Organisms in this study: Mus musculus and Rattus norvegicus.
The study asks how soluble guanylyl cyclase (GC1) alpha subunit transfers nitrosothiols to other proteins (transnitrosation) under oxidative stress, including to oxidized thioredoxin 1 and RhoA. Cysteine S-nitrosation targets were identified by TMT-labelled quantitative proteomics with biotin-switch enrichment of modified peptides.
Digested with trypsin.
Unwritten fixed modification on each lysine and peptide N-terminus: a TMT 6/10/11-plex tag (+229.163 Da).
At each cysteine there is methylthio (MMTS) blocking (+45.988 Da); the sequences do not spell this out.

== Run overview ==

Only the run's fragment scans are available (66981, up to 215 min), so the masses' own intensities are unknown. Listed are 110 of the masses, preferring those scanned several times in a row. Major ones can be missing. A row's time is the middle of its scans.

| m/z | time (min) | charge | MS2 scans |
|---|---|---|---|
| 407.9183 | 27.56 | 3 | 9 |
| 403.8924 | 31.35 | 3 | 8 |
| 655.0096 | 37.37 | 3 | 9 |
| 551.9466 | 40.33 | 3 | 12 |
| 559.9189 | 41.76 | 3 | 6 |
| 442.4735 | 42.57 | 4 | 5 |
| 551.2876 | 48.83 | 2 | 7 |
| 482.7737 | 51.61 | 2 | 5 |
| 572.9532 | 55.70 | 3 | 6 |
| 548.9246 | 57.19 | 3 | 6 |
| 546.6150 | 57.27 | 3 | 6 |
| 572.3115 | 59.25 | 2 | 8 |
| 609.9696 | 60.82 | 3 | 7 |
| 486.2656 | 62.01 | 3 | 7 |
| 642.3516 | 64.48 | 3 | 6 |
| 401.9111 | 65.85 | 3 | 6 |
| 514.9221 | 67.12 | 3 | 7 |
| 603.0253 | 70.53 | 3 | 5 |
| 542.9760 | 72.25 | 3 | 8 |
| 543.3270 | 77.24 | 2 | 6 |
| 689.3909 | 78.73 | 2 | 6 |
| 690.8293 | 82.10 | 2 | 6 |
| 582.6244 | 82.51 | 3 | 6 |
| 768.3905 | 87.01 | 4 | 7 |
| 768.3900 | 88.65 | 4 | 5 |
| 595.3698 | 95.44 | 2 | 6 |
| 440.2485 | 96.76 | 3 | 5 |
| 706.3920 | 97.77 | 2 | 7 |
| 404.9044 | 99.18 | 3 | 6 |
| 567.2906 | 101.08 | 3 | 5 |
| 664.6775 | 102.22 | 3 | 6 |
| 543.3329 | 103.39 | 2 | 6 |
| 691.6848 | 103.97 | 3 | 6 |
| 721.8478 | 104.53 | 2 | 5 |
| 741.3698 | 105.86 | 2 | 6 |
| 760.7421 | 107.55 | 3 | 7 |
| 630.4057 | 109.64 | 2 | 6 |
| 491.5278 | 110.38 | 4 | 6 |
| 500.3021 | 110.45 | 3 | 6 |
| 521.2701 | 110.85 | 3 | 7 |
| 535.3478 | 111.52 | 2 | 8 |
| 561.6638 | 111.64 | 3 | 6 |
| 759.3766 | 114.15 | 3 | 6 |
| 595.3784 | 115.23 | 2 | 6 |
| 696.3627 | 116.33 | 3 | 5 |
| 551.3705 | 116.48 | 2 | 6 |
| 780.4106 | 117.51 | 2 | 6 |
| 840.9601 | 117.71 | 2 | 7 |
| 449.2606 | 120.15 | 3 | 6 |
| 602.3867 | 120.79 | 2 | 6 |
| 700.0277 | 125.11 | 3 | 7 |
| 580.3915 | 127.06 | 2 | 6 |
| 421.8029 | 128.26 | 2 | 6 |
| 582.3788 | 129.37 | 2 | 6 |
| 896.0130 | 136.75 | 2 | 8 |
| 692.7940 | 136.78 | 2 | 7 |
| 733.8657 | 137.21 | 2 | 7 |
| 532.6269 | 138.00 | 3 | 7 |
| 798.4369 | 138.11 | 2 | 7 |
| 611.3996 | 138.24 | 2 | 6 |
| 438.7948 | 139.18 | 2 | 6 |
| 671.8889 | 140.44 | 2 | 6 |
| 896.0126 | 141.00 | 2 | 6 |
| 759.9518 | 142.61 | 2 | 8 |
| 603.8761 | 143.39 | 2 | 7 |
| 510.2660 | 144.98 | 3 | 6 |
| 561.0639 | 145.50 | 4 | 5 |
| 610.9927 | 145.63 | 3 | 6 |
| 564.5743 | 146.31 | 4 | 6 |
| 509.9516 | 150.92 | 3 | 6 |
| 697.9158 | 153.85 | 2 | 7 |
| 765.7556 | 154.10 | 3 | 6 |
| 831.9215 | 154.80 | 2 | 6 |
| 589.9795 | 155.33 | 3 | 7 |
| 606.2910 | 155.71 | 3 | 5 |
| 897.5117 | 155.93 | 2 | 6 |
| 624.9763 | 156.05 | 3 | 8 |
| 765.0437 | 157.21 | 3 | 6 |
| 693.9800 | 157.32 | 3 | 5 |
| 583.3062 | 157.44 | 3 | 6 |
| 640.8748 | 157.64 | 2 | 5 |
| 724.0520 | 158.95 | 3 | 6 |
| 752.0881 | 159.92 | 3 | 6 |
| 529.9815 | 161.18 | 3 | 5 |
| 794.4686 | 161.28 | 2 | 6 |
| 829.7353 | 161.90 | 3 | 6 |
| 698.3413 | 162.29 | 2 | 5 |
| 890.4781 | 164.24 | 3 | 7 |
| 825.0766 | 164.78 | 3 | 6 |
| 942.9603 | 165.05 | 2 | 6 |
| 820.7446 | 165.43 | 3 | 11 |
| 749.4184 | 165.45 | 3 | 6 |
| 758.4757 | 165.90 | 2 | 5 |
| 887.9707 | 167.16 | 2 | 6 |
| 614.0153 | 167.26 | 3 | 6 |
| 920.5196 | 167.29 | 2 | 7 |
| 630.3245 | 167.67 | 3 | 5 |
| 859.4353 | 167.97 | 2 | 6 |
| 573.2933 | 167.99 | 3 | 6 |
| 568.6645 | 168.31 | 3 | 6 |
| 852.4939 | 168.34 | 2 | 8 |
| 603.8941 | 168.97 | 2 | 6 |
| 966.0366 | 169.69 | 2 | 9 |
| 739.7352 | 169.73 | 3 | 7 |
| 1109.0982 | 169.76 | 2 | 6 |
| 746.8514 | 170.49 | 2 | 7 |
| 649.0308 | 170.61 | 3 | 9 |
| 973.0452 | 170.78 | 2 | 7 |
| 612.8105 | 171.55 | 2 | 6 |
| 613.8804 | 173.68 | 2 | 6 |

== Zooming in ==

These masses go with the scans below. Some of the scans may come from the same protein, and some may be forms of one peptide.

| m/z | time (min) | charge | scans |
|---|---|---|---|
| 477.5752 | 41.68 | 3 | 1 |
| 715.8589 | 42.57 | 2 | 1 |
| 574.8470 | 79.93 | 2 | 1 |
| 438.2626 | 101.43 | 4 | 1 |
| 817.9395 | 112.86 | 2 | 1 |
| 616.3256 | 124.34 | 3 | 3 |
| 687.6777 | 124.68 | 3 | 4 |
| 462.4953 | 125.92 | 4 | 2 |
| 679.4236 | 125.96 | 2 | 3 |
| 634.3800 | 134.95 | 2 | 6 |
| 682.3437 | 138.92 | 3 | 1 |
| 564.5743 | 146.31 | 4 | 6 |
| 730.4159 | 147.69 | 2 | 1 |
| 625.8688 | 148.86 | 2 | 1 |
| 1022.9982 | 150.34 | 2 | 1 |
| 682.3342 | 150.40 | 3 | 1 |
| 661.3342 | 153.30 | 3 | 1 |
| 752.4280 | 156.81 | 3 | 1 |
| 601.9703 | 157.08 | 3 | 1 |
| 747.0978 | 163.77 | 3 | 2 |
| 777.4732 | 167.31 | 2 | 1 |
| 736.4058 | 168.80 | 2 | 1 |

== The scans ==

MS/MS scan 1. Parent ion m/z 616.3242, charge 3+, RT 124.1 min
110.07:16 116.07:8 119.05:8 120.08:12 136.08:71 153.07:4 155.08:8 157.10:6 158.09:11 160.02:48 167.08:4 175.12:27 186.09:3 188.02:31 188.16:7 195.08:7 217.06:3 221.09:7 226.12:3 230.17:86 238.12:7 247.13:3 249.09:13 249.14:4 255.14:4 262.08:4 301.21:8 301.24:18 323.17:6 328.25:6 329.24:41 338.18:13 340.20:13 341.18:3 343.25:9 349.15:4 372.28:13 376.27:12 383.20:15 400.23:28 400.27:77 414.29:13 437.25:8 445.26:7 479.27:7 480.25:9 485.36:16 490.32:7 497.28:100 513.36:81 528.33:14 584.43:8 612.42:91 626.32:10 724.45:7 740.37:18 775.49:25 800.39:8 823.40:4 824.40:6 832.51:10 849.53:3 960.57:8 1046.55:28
What each peak is: 175.12: y1, 400.23: y4, 497.28: y5, 249.14: y5^2, 626.32: y6, 740.37: y7, 329.24: b1, 400.27: b2, 513.36: b3, 612.42: b4, 775.49: b5, 832.51: b6, 960.57: b7, 158.09: y1-NH3, 383.20: y4-NH3, 480.25: y5-NH3, 823.40: y8-CH4SO, 301.24: a1, 372.28: a2, 485.36: a3, 584.43: a4, 155.08: int(PG), 186.09: int(GQ), 221.09: int(YG), 226.12: int(PGA), 262.08: int(M(ox)N), 323.17: int(PPGA), 349.15: int(YGQ), 136.08: Imm-Y, 230.17: intact tag
Sequences that fit:
#1 VALVYGQM(ox)NEPPGAR, probability 99%
From: ATP synthase F(1) complex catalytic subunit beta, mitochondrial (Atp5f1b, P10719, Rattus norvegicus)

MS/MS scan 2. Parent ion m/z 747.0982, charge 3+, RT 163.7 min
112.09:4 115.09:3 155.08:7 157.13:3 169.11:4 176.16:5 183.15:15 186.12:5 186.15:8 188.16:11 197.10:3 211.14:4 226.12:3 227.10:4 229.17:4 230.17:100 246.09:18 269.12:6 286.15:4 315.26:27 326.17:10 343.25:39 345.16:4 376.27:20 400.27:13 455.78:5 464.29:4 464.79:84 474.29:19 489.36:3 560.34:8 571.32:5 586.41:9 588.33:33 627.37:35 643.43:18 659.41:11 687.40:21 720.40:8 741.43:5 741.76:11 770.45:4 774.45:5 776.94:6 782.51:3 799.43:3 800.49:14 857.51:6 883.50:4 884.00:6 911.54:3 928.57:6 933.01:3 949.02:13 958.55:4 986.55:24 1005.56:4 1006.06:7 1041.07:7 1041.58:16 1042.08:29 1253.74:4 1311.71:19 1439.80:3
What each peak is: 376.27: y1, 489.36: y2, 586.41: y3, 643.43: y4, 400.27: y5^2, 928.57: y6, 464.79: y6^2, 1253.74: y9, 627.37: y9^2, 1439.80: y11, 720.40: y11^2, 776.94: y12^2, 883.50: y14^2, 949.02: y15^2, 343.25: b1, 474.29: b2, 588.33: b3, 687.40: b4, 800.49: b5, 857.51: b6, 986.55: b7, 1311.71: b10, 782.51: y5-NH3, 911.54: y6-NH3, 455.78: y6-H2O^2, 315.26: a1, 560.34: a3, 659.41: a4, 958.55: a7, 741.43: precursor-NH3^3, 155.08: int(GP), 183.15: int(PI-CO), 211.14: int(PI), 227.10: int(EP), 246.09: int(MN), 286.15: int(ER), 326.17: int(PID), 345.16: int(MNV), 112.09: Imm-R-NH3, 230.17: intact tag, 741.76: precursor-NH3^3 iso1, 884.00: y14^2 iso1
Sequences that fit:
#1 IMNVIGEPIDERGPIK, probability 99%
From: ATP synthase F(1) complex catalytic subunit beta, mitochondrial (Atp5f1b, P10719, Rattus norvegicus)

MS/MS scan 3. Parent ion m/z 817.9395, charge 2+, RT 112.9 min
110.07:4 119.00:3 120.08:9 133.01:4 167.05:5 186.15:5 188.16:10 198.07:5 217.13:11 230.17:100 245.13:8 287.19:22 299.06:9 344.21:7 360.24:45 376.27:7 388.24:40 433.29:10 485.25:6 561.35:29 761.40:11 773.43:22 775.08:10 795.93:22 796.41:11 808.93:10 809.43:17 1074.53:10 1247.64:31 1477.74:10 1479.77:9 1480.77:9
What each peak is: 376.27: y1, 433.29: y2, 561.35: y3, 773.43: y5, 1247.64: y9, 287.19: b1, 388.24: b2, 761.40: b5, 1074.53: b8, 360.24: a2, 808.93: precursor-H2O^2, 809.43: precursor-NH3^2, 217.13: int(PF-CO), 245.13: int(PF), 120.08: Imm-F, 230.17: intact tag
Sequences that fit:
#1 GTPFETPDQGK, probability 99%
From: ORM1-like protein 3 (Ormdl3, Q6QI25, Rattus norvegicus) (or a close relative)

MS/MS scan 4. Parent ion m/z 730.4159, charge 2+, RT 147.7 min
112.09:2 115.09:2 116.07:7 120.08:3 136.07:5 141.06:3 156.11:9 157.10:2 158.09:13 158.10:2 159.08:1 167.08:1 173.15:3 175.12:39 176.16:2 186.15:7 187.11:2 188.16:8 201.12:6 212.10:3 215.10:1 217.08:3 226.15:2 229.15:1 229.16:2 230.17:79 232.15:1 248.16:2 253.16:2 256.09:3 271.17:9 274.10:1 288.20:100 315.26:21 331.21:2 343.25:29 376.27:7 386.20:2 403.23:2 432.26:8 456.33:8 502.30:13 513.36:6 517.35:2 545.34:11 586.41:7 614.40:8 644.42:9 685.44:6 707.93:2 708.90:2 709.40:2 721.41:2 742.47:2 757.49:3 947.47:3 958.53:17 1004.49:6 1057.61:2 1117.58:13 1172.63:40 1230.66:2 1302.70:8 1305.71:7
What each peak is: 175.12: y1, 288.20: y2, 403.23: y3, 502.30: y4, 947.47: y9, 1004.49: y10, 1117.58: y11, 343.25: b1, 456.33: b2, 513.36: b3, 614.40: b4, 685.44: b5, 742.47: b6, 958.53: b8, 1057.61: b9, 1172.63: b10, 158.09: y1-NH3, 271.17: y2-NH3, 386.20: y3-NH3, 315.26: a1, 586.41: a4, 721.41: precursor-H2O^2, 141.06: int(GT-H2O), 159.08: int(GT), 187.11: int(DV-CO), 215.10: int(DV), 217.08: int(TD), 256.09: int(GTD-H2O), 274.10: int(GTD), 112.09: Imm-R-NH3, 230.17: intact tag
Sequences that fit:
#1 LLGTAGTDVDLR, probability 99%
From: Formin homology 2 domain containing 1 (Fhod1, A0A0G2JZ38, Rattus norvegicus)

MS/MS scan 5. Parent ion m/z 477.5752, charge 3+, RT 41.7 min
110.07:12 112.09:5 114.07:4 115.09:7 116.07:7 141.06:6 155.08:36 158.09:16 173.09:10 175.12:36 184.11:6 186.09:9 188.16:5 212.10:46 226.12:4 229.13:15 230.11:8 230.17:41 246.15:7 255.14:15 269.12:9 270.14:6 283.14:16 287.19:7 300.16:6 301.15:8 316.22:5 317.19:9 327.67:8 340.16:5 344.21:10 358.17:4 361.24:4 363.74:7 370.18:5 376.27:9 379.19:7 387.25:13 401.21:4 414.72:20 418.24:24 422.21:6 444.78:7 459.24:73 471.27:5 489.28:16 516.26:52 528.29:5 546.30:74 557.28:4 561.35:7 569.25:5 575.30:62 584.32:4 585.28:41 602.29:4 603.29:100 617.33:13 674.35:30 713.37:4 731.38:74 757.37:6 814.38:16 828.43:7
What each peak is: 175.12: y1, 246.15: y2, 317.19: y3, 418.24: y4, 489.28: y5, 546.30: y6, 617.33: y7, 674.35: y8, 731.38: y9, 828.43: y10, 414.72: y10^2, 287.19: b1, 344.21: b2, 459.24: b3, 516.26: b4, 603.29: b5, 757.37: b7, 814.38: b8, 158.09: y1-NH3, 229.13: y2-NH3, 300.16: y3-NH3, 401.21: y4-NH3, 471.27: y5-H2O, 528.29: y6-H2O, 713.37: y9-H2O, 585.28: b5-H2O, 316.22: a2, 575.30: a5, 155.08: int(PG), 173.09: int(AT), 186.09: int(GGA), 212.10: int(PGG), 230.11: int(GAT), 283.14: int(PGGA), 301.15: int(AGAT), 340.16: int(PGGAG), 112.09: Imm-R-NH3, 230.17: intact tag
Sequences that fit:
#1 GGDGSPGGAGATAAR, probability 99%
From: Membrane-associated progesterone receptor component 2 (Pgrmc2, Q5XIU9, Rattus norvegicus)

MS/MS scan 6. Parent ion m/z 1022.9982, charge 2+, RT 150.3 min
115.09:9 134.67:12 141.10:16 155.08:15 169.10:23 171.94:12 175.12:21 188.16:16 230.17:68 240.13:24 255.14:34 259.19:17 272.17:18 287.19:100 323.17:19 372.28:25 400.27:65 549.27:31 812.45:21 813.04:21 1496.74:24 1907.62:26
What each peak is: 175.12: y1, 272.17: y2, 812.45: y8, 287.19: b1, 400.27: b2, 549.27: b3, 255.14: y2-NH3, 259.19: a1, 372.28: a2, 141.10: int(PA-CO), 155.08: int(GP), 169.10: int(PA), 240.13: int(PAA), 230.17: intact tag
Sequences that fit:
#1 GLCSGPGAGEESPAATLPR, probability 90%
From: Membrane-associated progesterone receptor component 2 (Pgrmc2, Q5XIU9, Rattus norvegicus)

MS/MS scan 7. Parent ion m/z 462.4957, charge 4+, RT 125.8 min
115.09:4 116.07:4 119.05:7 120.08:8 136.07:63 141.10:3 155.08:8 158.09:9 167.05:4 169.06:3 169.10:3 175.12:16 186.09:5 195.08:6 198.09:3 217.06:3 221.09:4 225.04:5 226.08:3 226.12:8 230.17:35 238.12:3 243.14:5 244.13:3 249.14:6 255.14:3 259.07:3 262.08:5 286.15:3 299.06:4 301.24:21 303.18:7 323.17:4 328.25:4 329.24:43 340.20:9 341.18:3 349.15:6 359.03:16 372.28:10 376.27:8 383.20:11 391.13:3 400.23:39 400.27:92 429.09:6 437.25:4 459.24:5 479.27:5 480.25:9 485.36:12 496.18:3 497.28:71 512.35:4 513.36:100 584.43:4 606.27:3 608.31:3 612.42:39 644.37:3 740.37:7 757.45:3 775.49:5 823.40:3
The same neutral mass as scan 1, at another charge, but 2 min later. The peaks in common include scan 1's b3, b4, b5, y1, y4, y5, y5^2 and y7.
What each peak is: 175.12: y1, 303.18: y3, 400.23: y4, 497.28: y5, 249.14: y5^2, 740.37: y7, 329.24: b1, 400.27: b2, 513.36: b3, 612.42: b4, 775.49: b5, 158.09: y1-NH3, 286.15: y3-NH3, 383.20: y4-NH3, 480.25: y5-NH3, 608.31: y6-H2O, 823.40: y8-CH4SO, 301.24: a1, 372.28: a2, 485.36: a3, 584.43: a4, 155.08: int(PG), 186.09: int(GQ), 221.09: int(YG), 226.12: int(PGA), 262.08: int(M(ox)N), 323.17: int(PPGA), 349.15: int(YGQ), 391.13: int(M(ox)NE), 496.18: int(YGQM(ox)), 136.07: Imm-Y, 230.17: intact tag
Sequences that fit:
#1 VALVYGQM(ox)NEPPGAR, probability 99%
From: ATP synthase F(1) complex catalytic subunit beta, mitochondrial (Atp5f1b, P10719, Rattus norvegicus)

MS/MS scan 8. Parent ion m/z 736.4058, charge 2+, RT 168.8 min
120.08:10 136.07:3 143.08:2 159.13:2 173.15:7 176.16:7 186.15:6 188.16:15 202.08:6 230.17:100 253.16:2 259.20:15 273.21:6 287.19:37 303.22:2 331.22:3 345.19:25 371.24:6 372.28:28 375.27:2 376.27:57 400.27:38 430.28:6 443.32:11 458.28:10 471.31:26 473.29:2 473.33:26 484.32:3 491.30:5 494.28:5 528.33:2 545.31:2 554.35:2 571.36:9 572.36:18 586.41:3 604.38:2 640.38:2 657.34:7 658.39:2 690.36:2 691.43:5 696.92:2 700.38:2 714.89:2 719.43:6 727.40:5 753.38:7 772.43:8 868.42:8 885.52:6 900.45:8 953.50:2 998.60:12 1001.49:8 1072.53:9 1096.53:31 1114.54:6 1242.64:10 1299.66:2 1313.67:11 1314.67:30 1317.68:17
What each peak is: 376.27: y1, 491.30: y2, 604.38: y3, 753.38: y4, 900.45: y5, 1001.49: y6, 1072.53: y7, 287.19: b1, 400.27: b2, 471.31: b3, 572.36: b4, 719.43: b5, 868.42: b6, 1096.53: b8, 473.29: y2-H2O, 554.35: b4-H2O, 259.20: a1, 372.28: a2, 443.32: a3, 691.43: a5, 727.40: precursor-H2O^2, 120.08: Imm-F, 230.17: intact tag
Sequences that fit:
#1 GLATFCLDK, probability 99%
From: Membrane-associated progesterone receptor component 2 (Pgrmc2, Q5XIU9, Rattus norvegicus) (or a close relative)
Probable second peptide in the scan: DILSNLIPK (2+), giving 458.28: b2, 473.33: y2, 571.36: b3, 586.41: y3, 658.39: b4, 772.43: b5, 885.52: b6, 998.60: b7

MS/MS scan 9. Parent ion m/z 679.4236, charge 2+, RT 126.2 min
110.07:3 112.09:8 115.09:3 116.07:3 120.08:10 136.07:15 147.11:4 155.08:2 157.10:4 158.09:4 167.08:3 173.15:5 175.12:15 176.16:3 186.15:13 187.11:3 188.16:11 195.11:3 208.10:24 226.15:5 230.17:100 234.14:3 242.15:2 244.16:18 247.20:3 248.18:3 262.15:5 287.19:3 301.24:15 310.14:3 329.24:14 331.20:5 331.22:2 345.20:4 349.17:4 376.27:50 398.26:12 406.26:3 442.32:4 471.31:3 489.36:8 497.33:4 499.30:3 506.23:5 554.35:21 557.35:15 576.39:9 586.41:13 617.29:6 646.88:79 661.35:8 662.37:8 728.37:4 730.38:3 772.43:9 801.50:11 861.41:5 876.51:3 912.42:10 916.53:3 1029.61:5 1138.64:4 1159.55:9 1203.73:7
What each peak is: 376.27: y1, 489.36: y2, 586.41: y3, 801.50: y6, 916.53: y7, 1029.61: y8, 329.24: b1, 442.32: b2, 557.35: b3, 772.43: b6, 301.24: a1, 230.17: intact tag
Sequences that fit:
#1 VLDSGAPIK, probability 99%
From: ATP synthase F(1) complex catalytic subunit beta, mitochondrial (Atp5f1b, P10719, Rattus norvegicus)

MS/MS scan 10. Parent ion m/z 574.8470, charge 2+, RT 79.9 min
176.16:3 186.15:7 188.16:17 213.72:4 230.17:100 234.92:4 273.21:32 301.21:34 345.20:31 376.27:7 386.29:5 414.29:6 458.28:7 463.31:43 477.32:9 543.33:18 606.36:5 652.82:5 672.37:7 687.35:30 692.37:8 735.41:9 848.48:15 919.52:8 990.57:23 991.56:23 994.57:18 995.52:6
What each peak is: none
Sequences that fit: no reliable match

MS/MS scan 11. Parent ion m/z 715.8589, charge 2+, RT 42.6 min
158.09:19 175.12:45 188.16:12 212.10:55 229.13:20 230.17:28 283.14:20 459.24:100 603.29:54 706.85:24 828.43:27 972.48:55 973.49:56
Same neutral mass as scan 5, in a different charge state. The peaks in common include scan 5's b3, b5, y1 and y10.
What each peak is: 175.12: y1, 828.43: y10, 972.48: y12, 459.24: b3, 603.29: b5, 158.09: y1-NH3, 229.13: y2-NH3, 706.85: precursor-H2O^2, 212.10: int(PGG), 283.14: int(PGGA), 230.17: intact tag, 973.49: y12 iso1
Sequences that fit:
#1 GGDGSPGGAGATAAR, probability 60%
From: Membrane-associated progesterone receptor component 2 (Pgrmc2, Q5XIU9, Rattus norvegicus), if the peptide is right

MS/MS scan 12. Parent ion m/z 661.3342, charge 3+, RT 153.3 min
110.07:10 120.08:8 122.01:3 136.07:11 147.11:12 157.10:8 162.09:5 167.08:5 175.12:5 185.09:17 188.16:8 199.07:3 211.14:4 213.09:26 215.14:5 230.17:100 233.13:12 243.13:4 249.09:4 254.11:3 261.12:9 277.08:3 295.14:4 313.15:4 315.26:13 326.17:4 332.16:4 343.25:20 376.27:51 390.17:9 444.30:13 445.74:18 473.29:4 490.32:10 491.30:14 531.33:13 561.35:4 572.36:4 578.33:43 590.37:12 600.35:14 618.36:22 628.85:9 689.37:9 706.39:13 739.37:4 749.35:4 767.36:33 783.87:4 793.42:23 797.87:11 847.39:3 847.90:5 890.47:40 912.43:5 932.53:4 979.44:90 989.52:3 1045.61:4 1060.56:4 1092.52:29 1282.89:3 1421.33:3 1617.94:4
What each peak is: 376.27: y1, 491.30: y2, 578.33: y3, 706.39: y4, 793.42: y5, 890.47: y6, 445.74: y6^2, 343.25: b1, 444.30: b2, 531.33: b3, 618.36: b4, 767.36: b5, 979.44: b7, 1092.52: b8, 473.29: y2-H2O, 689.37: y4-NH3, 600.35: b4-H2O, 749.35: b5-H2O, 315.26: a1, 590.37: a4, 739.37: a5, 157.10: int(PS-CO), 167.08: int(PS-H2O), 185.09: int(PS), 211.14: int(LP), 213.09: int(PD), 295.14: int(PSQ-H2O), 313.15: int(PSQ), 326.17: int(PDL), 230.17: intact tag
Sequences that fit:
#1 LTSSCPDLPSQSDK, probability 99%
From: Syntaxin-17 (Stx17, Q9Z158, Rattus norvegicus)

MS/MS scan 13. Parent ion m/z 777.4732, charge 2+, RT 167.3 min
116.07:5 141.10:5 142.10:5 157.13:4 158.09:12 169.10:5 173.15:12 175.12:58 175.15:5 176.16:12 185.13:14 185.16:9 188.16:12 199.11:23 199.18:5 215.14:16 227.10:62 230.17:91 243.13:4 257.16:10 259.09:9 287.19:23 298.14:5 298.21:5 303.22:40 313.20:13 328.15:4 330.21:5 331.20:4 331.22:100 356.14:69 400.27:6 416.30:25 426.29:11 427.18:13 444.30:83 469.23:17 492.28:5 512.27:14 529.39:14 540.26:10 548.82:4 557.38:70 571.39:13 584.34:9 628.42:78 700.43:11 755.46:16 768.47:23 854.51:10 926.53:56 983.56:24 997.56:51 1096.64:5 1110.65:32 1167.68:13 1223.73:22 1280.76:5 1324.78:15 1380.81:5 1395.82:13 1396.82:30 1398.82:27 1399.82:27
What each peak is: 175.12: y1, 571.39: y5, 700.43: y6, 926.53: y8, 997.56: y9, 1110.65: y10, 1223.73: y11, 331.22: b1, 444.30: b2, 557.38: b3, 628.42: b4, 854.51: b6, 983.56: b7, 1096.64: b8, 1167.68: b9, 1280.76: b10, 158.09: y1-NH3, 257.16: y2-NH3, 426.29: b2-H2O, 303.22: a1, 416.30: a2, 529.39: a3, 768.47: precursor-H2O^2, 141.10: int(AP-CO), 157.13: int(IA-CO), 169.10: int(AP), 185.13: int(IA), 199.11: int(PE-CO), 215.14: int(EL-CO), 227.10: int(PE), 243.13: int(EL), 259.09: int(EE), 298.14: int(APE), 298.21: int(LIA), 356.14: int(PEE), 427.18: int(APEE), 469.23: int(PEEL), 540.26: int(PEELA), 230.17: intact tag
Sequences that fit:
#1 TLIAPEELALVR, probability 99%
From: Small ribosomal subunit protein mS29 (Dap3, A0A0G2K264, Rattus norvegicus)

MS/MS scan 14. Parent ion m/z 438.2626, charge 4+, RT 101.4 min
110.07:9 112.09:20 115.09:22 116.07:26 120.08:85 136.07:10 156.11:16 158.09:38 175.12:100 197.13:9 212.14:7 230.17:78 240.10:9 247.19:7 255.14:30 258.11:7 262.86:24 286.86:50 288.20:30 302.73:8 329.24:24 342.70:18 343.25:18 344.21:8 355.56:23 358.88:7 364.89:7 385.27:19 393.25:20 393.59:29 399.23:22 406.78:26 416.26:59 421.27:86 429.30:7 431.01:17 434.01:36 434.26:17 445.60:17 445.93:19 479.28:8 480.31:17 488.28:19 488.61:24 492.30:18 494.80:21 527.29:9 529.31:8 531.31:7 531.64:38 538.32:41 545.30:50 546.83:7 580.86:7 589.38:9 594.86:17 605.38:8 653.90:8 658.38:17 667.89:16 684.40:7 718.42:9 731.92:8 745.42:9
What each peak is: 175.12: y1, 288.20: y2, 416.26: y3, 545.30: y4, 658.38: y5, 745.42: y6, 286.86: b3^3, 546.83: b5^2, 364.89: b5^3, 667.89: b7^2, 445.60: b7^3, 731.92: b8^2, 488.28: b8^3, 158.09: y1-NH3, 399.23: y3-NH3, 527.29: y4-H2O, 421.27: b3-NH3^2, 494.80: b4-NH3^2, 538.32: b5-NH3^2, 594.86: b6-NH3^2, 434.01: precursor-NH3^4, 240.10: int(EQ-H2O), 258.11: int(EQ), 112.09: Imm-R-NH3, 120.08: Imm-F, 230.17: intact tag, 434.26: precursor-NH3^4 iso1, 445.93: b7^3 iso1, 488.61: b8^3 iso1
Sequences that fit:
#1 KRDFSLEQLR, probability 99%
From: Membrane-associated progesterone receptor component 2 (Pgrmc2, Q5XIU9, Rattus norvegicus)

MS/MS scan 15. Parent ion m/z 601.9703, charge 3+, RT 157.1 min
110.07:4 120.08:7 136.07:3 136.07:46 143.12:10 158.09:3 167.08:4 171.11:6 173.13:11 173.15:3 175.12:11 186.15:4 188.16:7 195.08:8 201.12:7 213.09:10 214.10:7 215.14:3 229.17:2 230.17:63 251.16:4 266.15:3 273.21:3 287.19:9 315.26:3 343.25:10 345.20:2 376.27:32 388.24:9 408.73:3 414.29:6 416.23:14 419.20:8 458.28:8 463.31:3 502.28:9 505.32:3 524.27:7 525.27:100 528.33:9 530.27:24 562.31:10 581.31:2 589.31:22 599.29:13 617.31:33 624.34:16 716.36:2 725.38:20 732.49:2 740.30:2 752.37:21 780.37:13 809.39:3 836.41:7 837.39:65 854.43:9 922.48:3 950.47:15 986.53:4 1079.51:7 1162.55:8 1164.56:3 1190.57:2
What each peak is: 376.27: y1, 525.27: y2, 624.34: y3, 725.38: y4, 854.43: y5, 287.19: b1, 416.23: b2, 530.27: b3, 617.31: b4, 780.37: b5, 837.39: b6, 950.47: b7, 1079.51: b8, 836.41: y5-H2O, 599.29: b4-H2O, 1162.55: b9-H2O, 388.24: a2, 502.28: a3, 589.31: a4, 752.37: a5, 809.39: a6, 922.48: a7, 143.12: int(GL-CO), 171.11: int(GL), 173.13: int(TV-CO), 201.12: int(TV), 136.07: Imm-Y, 230.17: intact tag
Sequences that fit:
#1 GENSYGLETVCK, probability 99%
From: Phosphatidylinositol-3,5-bisphosphate 3-phosphatase MTMR2 (Mtmr2, Q9Z2D1, Mus musculus)

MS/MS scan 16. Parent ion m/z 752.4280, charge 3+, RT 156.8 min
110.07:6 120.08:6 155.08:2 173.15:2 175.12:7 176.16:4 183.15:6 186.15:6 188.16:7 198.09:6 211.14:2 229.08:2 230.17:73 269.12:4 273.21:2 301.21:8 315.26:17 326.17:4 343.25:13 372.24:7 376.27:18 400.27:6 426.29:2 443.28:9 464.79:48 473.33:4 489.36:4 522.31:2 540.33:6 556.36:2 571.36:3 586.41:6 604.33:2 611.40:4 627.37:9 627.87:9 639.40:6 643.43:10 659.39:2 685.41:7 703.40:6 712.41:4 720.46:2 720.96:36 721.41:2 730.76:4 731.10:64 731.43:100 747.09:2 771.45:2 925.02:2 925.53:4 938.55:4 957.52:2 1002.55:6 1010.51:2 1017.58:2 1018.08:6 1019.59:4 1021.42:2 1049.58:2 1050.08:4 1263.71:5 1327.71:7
Against scan 2, the neutral mass is about 15.99 Da heavier. The peaks in common include scan 2's b1, y1, y2, y3, y4, y5^2, y6^2 and y9^2. Moved by the same mass: scan 2's b3 to 604.33, b4 to 703.40, b7 to 1002.55, b10 to 1327.71.
What each peak is: 376.27: y1, 489.36: y2, 586.41: y3, 643.43: y4, 400.27: y5^2, 464.79: y6^2, 522.31: y7^2, 627.37: y9^2, 343.25: b1, 604.33: b3, 703.40: b4, 1002.55: b7, 1327.71: b10, 426.29: b2-CH4SO, 540.33: b3-CH4SO, 639.40: b4-CH4SO, 938.55: b7-CH4SO, 1263.71: b10-CH4SO, 315.26: a1, 731.10: precursor-CH4SO^3, 326.17: int(PID), 230.17: intact tag, 627.87: y9^2 iso1, 731.43: precursor-CH4SO^3 iso1
Sequences that fit:
#1 IM(ox)NVIGEPIDERGPIK, probability 99%
From: ATP synthase F(1) complex catalytic subunit beta, mitochondrial (Atp5f1b, P10719, Rattus norvegicus)

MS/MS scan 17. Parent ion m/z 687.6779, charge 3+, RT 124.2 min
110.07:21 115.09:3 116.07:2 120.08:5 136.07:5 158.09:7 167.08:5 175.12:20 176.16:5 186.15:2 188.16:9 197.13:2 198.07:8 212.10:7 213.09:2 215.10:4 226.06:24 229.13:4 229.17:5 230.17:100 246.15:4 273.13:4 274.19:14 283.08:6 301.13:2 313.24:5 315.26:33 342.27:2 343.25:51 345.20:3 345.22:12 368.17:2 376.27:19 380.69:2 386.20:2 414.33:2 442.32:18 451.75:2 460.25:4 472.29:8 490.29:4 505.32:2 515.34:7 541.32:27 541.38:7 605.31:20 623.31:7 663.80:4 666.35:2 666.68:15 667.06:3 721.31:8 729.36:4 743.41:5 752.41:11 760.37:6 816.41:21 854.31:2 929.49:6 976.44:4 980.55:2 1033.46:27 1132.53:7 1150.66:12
What each peak is: 175.12: y1, 246.15: y2, 345.22: y3, 460.25: y4, 623.31: y5, 760.37: y6, 380.69: y6^2, 976.44: y8, 1033.46: y9, 1132.53: y10, 343.25: b1, 490.29: b2, 605.31: b3, 816.41: b5, 929.49: b6, 158.09: y1-NH3, 229.13: y2-NH3, 541.32: b3-CH4SO, 752.41: b5-CH4SO, 315.26: a1, 666.35: precursor-CH4SO^3, 212.10: int(PN), 213.09: int(DP), 215.10: int(DV), 273.13: int(HY-CO), 301.13: int(HY), 110.07: Imm-H, 136.07: Imm-Y, 230.17: intact tag
Sequences that fit:
#1 IM(ox)DPNIVGSEHYDVAR, probability 99%
From: ATP synthase F(1) complex catalytic subunit beta, mitochondrial (Atp5f1b, P10719, Rattus norvegicus)

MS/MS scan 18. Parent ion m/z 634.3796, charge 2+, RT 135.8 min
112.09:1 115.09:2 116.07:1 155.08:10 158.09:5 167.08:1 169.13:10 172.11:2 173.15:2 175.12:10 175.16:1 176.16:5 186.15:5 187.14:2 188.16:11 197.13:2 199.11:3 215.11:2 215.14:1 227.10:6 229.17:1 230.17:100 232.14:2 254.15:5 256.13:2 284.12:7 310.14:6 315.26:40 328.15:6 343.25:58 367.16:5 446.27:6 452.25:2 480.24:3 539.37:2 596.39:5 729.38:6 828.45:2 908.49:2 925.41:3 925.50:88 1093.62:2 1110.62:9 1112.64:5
What each peak is: 175.12: y1, 232.14: y2, 446.27: y4, 729.38: y7, 828.45: y8, 925.50: y9, 343.25: b1, 539.37: b3, 596.39: b4, 158.09: y1-NH3, 215.11: y2-NH3, 315.26: a1, 155.08: int(GP), 169.13: int(PV-CO), 187.14: int(TL-CO), 197.13: int(PV), 199.11: int(PE-CO), 215.14: int(TL), 227.10: int(PE), 254.15: int(PVG), 284.12: int(GPE), 310.14: int(PET-H2O), 328.15: int(PET), 480.24: int(PVGPE), 112.09: Imm-R-NH3, 230.17: intact tag
Sequences that fit:
#1 IPVGPETLGR, probability 99%
From: ATP synthase F(1) complex catalytic subunit beta, mitochondrial (Atp5f1b, P10719, Rattus norvegicus)

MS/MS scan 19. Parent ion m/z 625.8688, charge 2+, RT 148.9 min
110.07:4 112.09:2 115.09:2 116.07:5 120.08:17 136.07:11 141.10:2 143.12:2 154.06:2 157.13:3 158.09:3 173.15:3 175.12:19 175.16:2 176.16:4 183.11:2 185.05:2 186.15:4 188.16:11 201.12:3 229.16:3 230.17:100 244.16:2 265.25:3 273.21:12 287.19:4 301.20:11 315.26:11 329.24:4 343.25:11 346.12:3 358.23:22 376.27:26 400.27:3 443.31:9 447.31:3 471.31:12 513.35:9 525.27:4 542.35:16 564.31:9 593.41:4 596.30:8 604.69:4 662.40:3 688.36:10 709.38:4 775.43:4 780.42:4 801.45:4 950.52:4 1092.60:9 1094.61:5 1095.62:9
What each peak is: 376.27: y1, 709.38: y3, 780.42: y4, 950.52: y6, 301.20: b1, 471.31: b3, 542.35: b4, 273.21: a1, 443.31: a3, 230.17: intact tag
Sequences that fit:
#1 ALGAM(ox)WK, probability 85%
#2 ALIQCAK, probability 5%
Another sequence also explains some of the peaks.
From: E3 ubiquitin-protein ligase TRIM9 (Trim9, Q91ZY8, Rattus norvegicus)

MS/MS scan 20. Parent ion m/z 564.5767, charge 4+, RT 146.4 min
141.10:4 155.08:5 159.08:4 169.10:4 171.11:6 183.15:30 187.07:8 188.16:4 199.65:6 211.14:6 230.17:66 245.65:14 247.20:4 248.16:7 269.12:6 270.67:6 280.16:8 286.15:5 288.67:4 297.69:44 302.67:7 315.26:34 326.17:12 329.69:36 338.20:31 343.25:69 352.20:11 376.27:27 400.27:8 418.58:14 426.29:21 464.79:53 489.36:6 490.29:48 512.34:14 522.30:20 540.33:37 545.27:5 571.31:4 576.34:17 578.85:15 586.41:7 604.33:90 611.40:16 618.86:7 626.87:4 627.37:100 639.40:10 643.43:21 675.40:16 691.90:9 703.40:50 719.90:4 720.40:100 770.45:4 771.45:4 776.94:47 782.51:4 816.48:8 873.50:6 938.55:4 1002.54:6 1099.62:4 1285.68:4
The same neutral mass as scan 16, at another charge, but 10 min earlier. The peaks in common include that scan's y1, y2, y3, y4, y5^2, y6^2, y7^2 and y9^2.
What each peak is: 376.27: y1, 489.36: y2, 586.41: y3, 643.43: y4, 400.27: y5^2, 464.79: y6^2, 522.30: y7^2, 578.85: y8^2, 627.37: y9^2, 418.58: y9^3, 691.90: y10^2, 720.40: y11^2, 776.94: y12^2, 343.25: b1, 490.29: b2, 604.33: b3, 703.40: b4, 816.48: b5, 873.50: b6, 1002.54: b7, 782.51: y5-NH3, 618.86: y9-NH3^2, 426.29: b2-CH4SO, 540.33: b3-CH4SO, 639.40: b4-CH4SO, 938.55: b7-CH4SO, 315.26: a1, 576.34: a3, 675.40: a4, 155.08: int(GP), 159.08: int(GE-CO), 171.11: int(IG), 183.15: int(PI-CO), 187.07: int(GE), 211.14: int(PI), 286.15: int(ER), 326.17: int(PID), 230.17: intact tag
Sequences that fit:
#1 IM(ox)NVIGEPIDERGPIK, probability 90%
From: ATP synthase F(1) complex catalytic subunit beta, mitochondrial (Atp5f1b, P10719, Rattus norvegicus)

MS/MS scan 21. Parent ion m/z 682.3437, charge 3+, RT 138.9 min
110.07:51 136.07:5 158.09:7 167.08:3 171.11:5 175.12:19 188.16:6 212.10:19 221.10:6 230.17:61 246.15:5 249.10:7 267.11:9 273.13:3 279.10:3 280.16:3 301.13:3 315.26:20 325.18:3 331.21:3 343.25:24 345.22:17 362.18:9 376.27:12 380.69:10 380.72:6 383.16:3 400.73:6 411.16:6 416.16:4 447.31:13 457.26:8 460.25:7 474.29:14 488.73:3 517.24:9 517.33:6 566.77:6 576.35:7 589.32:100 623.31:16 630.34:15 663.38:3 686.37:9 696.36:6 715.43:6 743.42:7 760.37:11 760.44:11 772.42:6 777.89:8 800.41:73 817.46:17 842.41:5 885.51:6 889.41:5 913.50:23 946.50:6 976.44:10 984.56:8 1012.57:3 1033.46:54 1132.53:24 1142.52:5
Relative to scan 17, the neutral mass is about 16.00 Da lighter. Recurring here: scan 17's y3, y4, y5, y6, y6^2, y8, y9 and y10. Shifted by that mass: scan 17's b2 to 474.29, b3 to 589.32, b5 to 800.41, b6 to 913.50.
What each peak is: 175.12: y1, 246.15: y2, 345.22: y3, 460.25: y4, 623.31: y5, 760.37: y6, 380.69: y6^2, 889.41: y7, 976.44: y8, 488.73: y8^2, 1033.46: y9, 517.24: y9^2, 1132.53: y10, 566.77: y10^2, 343.25: b1, 474.29: b2, 589.32: b3, 686.37: b4, 800.41: b5, 913.50: b6, 1012.57: b7, 158.09: y1-NH3, 315.26: a1, 772.42: a5, 885.51: a6, 984.56: a7, 171.11: int(VA), 212.10: int(PN), 249.10: int(EH-H2O), 267.11: int(EH), 273.13: int(HY-CO), 279.10: int(YD), 301.13: int(HY), 325.18: int(PNI), 411.16: int(GSEH), 416.16: int(HYD), 110.07: Imm-H, 136.07: Imm-Y, 230.17: intact tag
Sequences that fit:
#1 IMDPNIVGSEHYDVAR, probability 99%
From: ATP synthase F(1) complex catalytic subunit beta, mitochondrial (Atp5f1b, P10719, Rattus norvegicus)

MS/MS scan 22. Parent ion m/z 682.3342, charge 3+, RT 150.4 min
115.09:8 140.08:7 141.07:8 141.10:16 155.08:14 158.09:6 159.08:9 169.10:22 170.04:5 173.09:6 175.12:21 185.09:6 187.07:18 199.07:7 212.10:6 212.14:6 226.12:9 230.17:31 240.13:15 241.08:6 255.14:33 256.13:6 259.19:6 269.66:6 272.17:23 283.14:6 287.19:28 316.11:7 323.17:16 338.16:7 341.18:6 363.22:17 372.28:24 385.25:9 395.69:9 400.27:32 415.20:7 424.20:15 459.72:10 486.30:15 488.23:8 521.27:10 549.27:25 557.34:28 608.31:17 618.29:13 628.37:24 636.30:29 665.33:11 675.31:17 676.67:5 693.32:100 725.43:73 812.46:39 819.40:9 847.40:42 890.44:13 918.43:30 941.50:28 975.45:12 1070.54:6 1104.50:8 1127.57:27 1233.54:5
Same neutral mass as scan 6, in a different charge state and at about the same time. Recurring here: scan 6's b1, b2, b3, y1, y2 and y8.
What each peak is: 175.12: y1, 272.17: y2, 385.25: y3, 486.30: y4, 557.34: y5, 628.37: y6, 725.43: y7, 363.22: y7^2, 812.46: y8, 941.50: y9, 1070.54: y10, 1127.57: y11, 287.19: b1, 400.27: b2, 549.27: b3, 636.30: b4, 693.32: b5, 847.40: b7, 918.43: b8, 975.45: b9, 1104.50: b10, 1233.54: b11, 158.09: y1-NH3, 255.14: y2-NH3, 618.29: b4-H2O, 675.31: b5-H2O, 259.19: a1, 372.28: a2, 521.27: a3, 608.31: a4, 665.33: a5, 819.40: a7, 890.44: a8, 141.10: int(PA-CO), 155.08: int(GP), 159.08: int(GE-CO), 169.10: int(PA), 173.09: int(AT), 185.09: int(SP), 187.07: int(GE), 212.10: int(GPG), 226.12: int(PGA), 240.13: int(PAA), 256.13: int(SPA), 283.14: int(GPGA), 316.11: int(GEE), 341.18: int(PAAT), 230.17: intact tag
Sequences that fit:
#1 GLCSGPGAGEESPAATLPR, probability 99%
From: Membrane-associated progesterone receptor component 2 (Pgrmc2, Q5XIU9, Rattus norvegicus)

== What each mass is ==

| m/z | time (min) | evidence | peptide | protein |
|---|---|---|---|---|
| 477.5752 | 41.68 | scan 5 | GGDGSPGGAGATAAR | Pgrmc2 |
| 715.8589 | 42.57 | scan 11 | GGDGSPGGAGATAAR (uncertain) | Pgrmc2, if the peptide is right |
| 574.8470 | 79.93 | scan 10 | no label | - |
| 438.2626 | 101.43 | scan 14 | KRDFSLEQLR | Pgrmc2 |
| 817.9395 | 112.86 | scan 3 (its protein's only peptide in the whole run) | GTPFETPDQGK | Ormdl3 (or a close relative) (rests on one peptide) |
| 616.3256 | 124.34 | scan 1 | VALVYGQM(ox)NEPPGAR | Atp5f1b |
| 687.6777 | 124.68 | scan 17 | IM(ox)DPNIVGSEHYDVAR | Atp5f1b |
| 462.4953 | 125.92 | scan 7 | VALVYGQM(ox)NEPPGAR | Atp5f1b |
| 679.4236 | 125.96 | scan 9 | VLDSGAPIK | Atp5f1b |
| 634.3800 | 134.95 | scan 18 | IPVGPETLGR | Atp5f1b |
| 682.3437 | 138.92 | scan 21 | IMDPNIVGSEHYDVAR | Atp5f1b |
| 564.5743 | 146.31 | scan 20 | IM(ox)NVIGEPIDERGPIK | Atp5f1b |
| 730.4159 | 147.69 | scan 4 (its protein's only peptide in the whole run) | LLGTAGTDVDLR | Fhod1 (rests on one peptide) |
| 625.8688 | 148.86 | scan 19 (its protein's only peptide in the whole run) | ALGAM(ox)WK | Trim9 (rests on one peptide) |
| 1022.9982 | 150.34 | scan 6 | GLCSGPGAGEESPAATLPR | Pgrmc2 |
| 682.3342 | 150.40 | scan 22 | GLCSGPGAGEESPAATLPR | Pgrmc2 |
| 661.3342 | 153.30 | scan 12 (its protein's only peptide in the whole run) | LTSSCPDLPSQSDK | Stx17 (rests on one peptide) |
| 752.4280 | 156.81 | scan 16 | IM(ox)NVIGEPIDERGPIK | Atp5f1b |
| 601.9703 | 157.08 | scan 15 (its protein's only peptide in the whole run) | GENSYGLETVCK | Mtmr2 (rests on one peptide) |
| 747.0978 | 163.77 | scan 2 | IMNVIGEPIDERGPIK | Atp5f1b |
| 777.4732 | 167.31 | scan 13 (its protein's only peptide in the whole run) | TLIAPEELALVR | Dap3 (rests on one peptide) |
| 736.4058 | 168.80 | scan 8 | GLATFCLDK | Pgrmc2 (or a close relative) |

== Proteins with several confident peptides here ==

- Scans 1, 2, 7, 9, 16, 17, 18, 20 and 21: 5 peptides of ATP synthase F(1) complex catalytic subunit beta, mitochondrial (Atp5f1b, P10719, Rattus norvegicus). These scans cover residues 125-159, 265-279 and 407-422 of its 529 residues.
- Scans 5, 6, 8, 14 and 22: 4 peptides of Membrane-associated progesterone receptor component 2 (Pgrmc2, Q5XIU9, Rattus norvegicus). These scans cover residues 20-34, 73-91, 94-103 and 148-156 of its 217 residues. 1 of the peptides could also come from a close relative. Scan 11 may belong here too.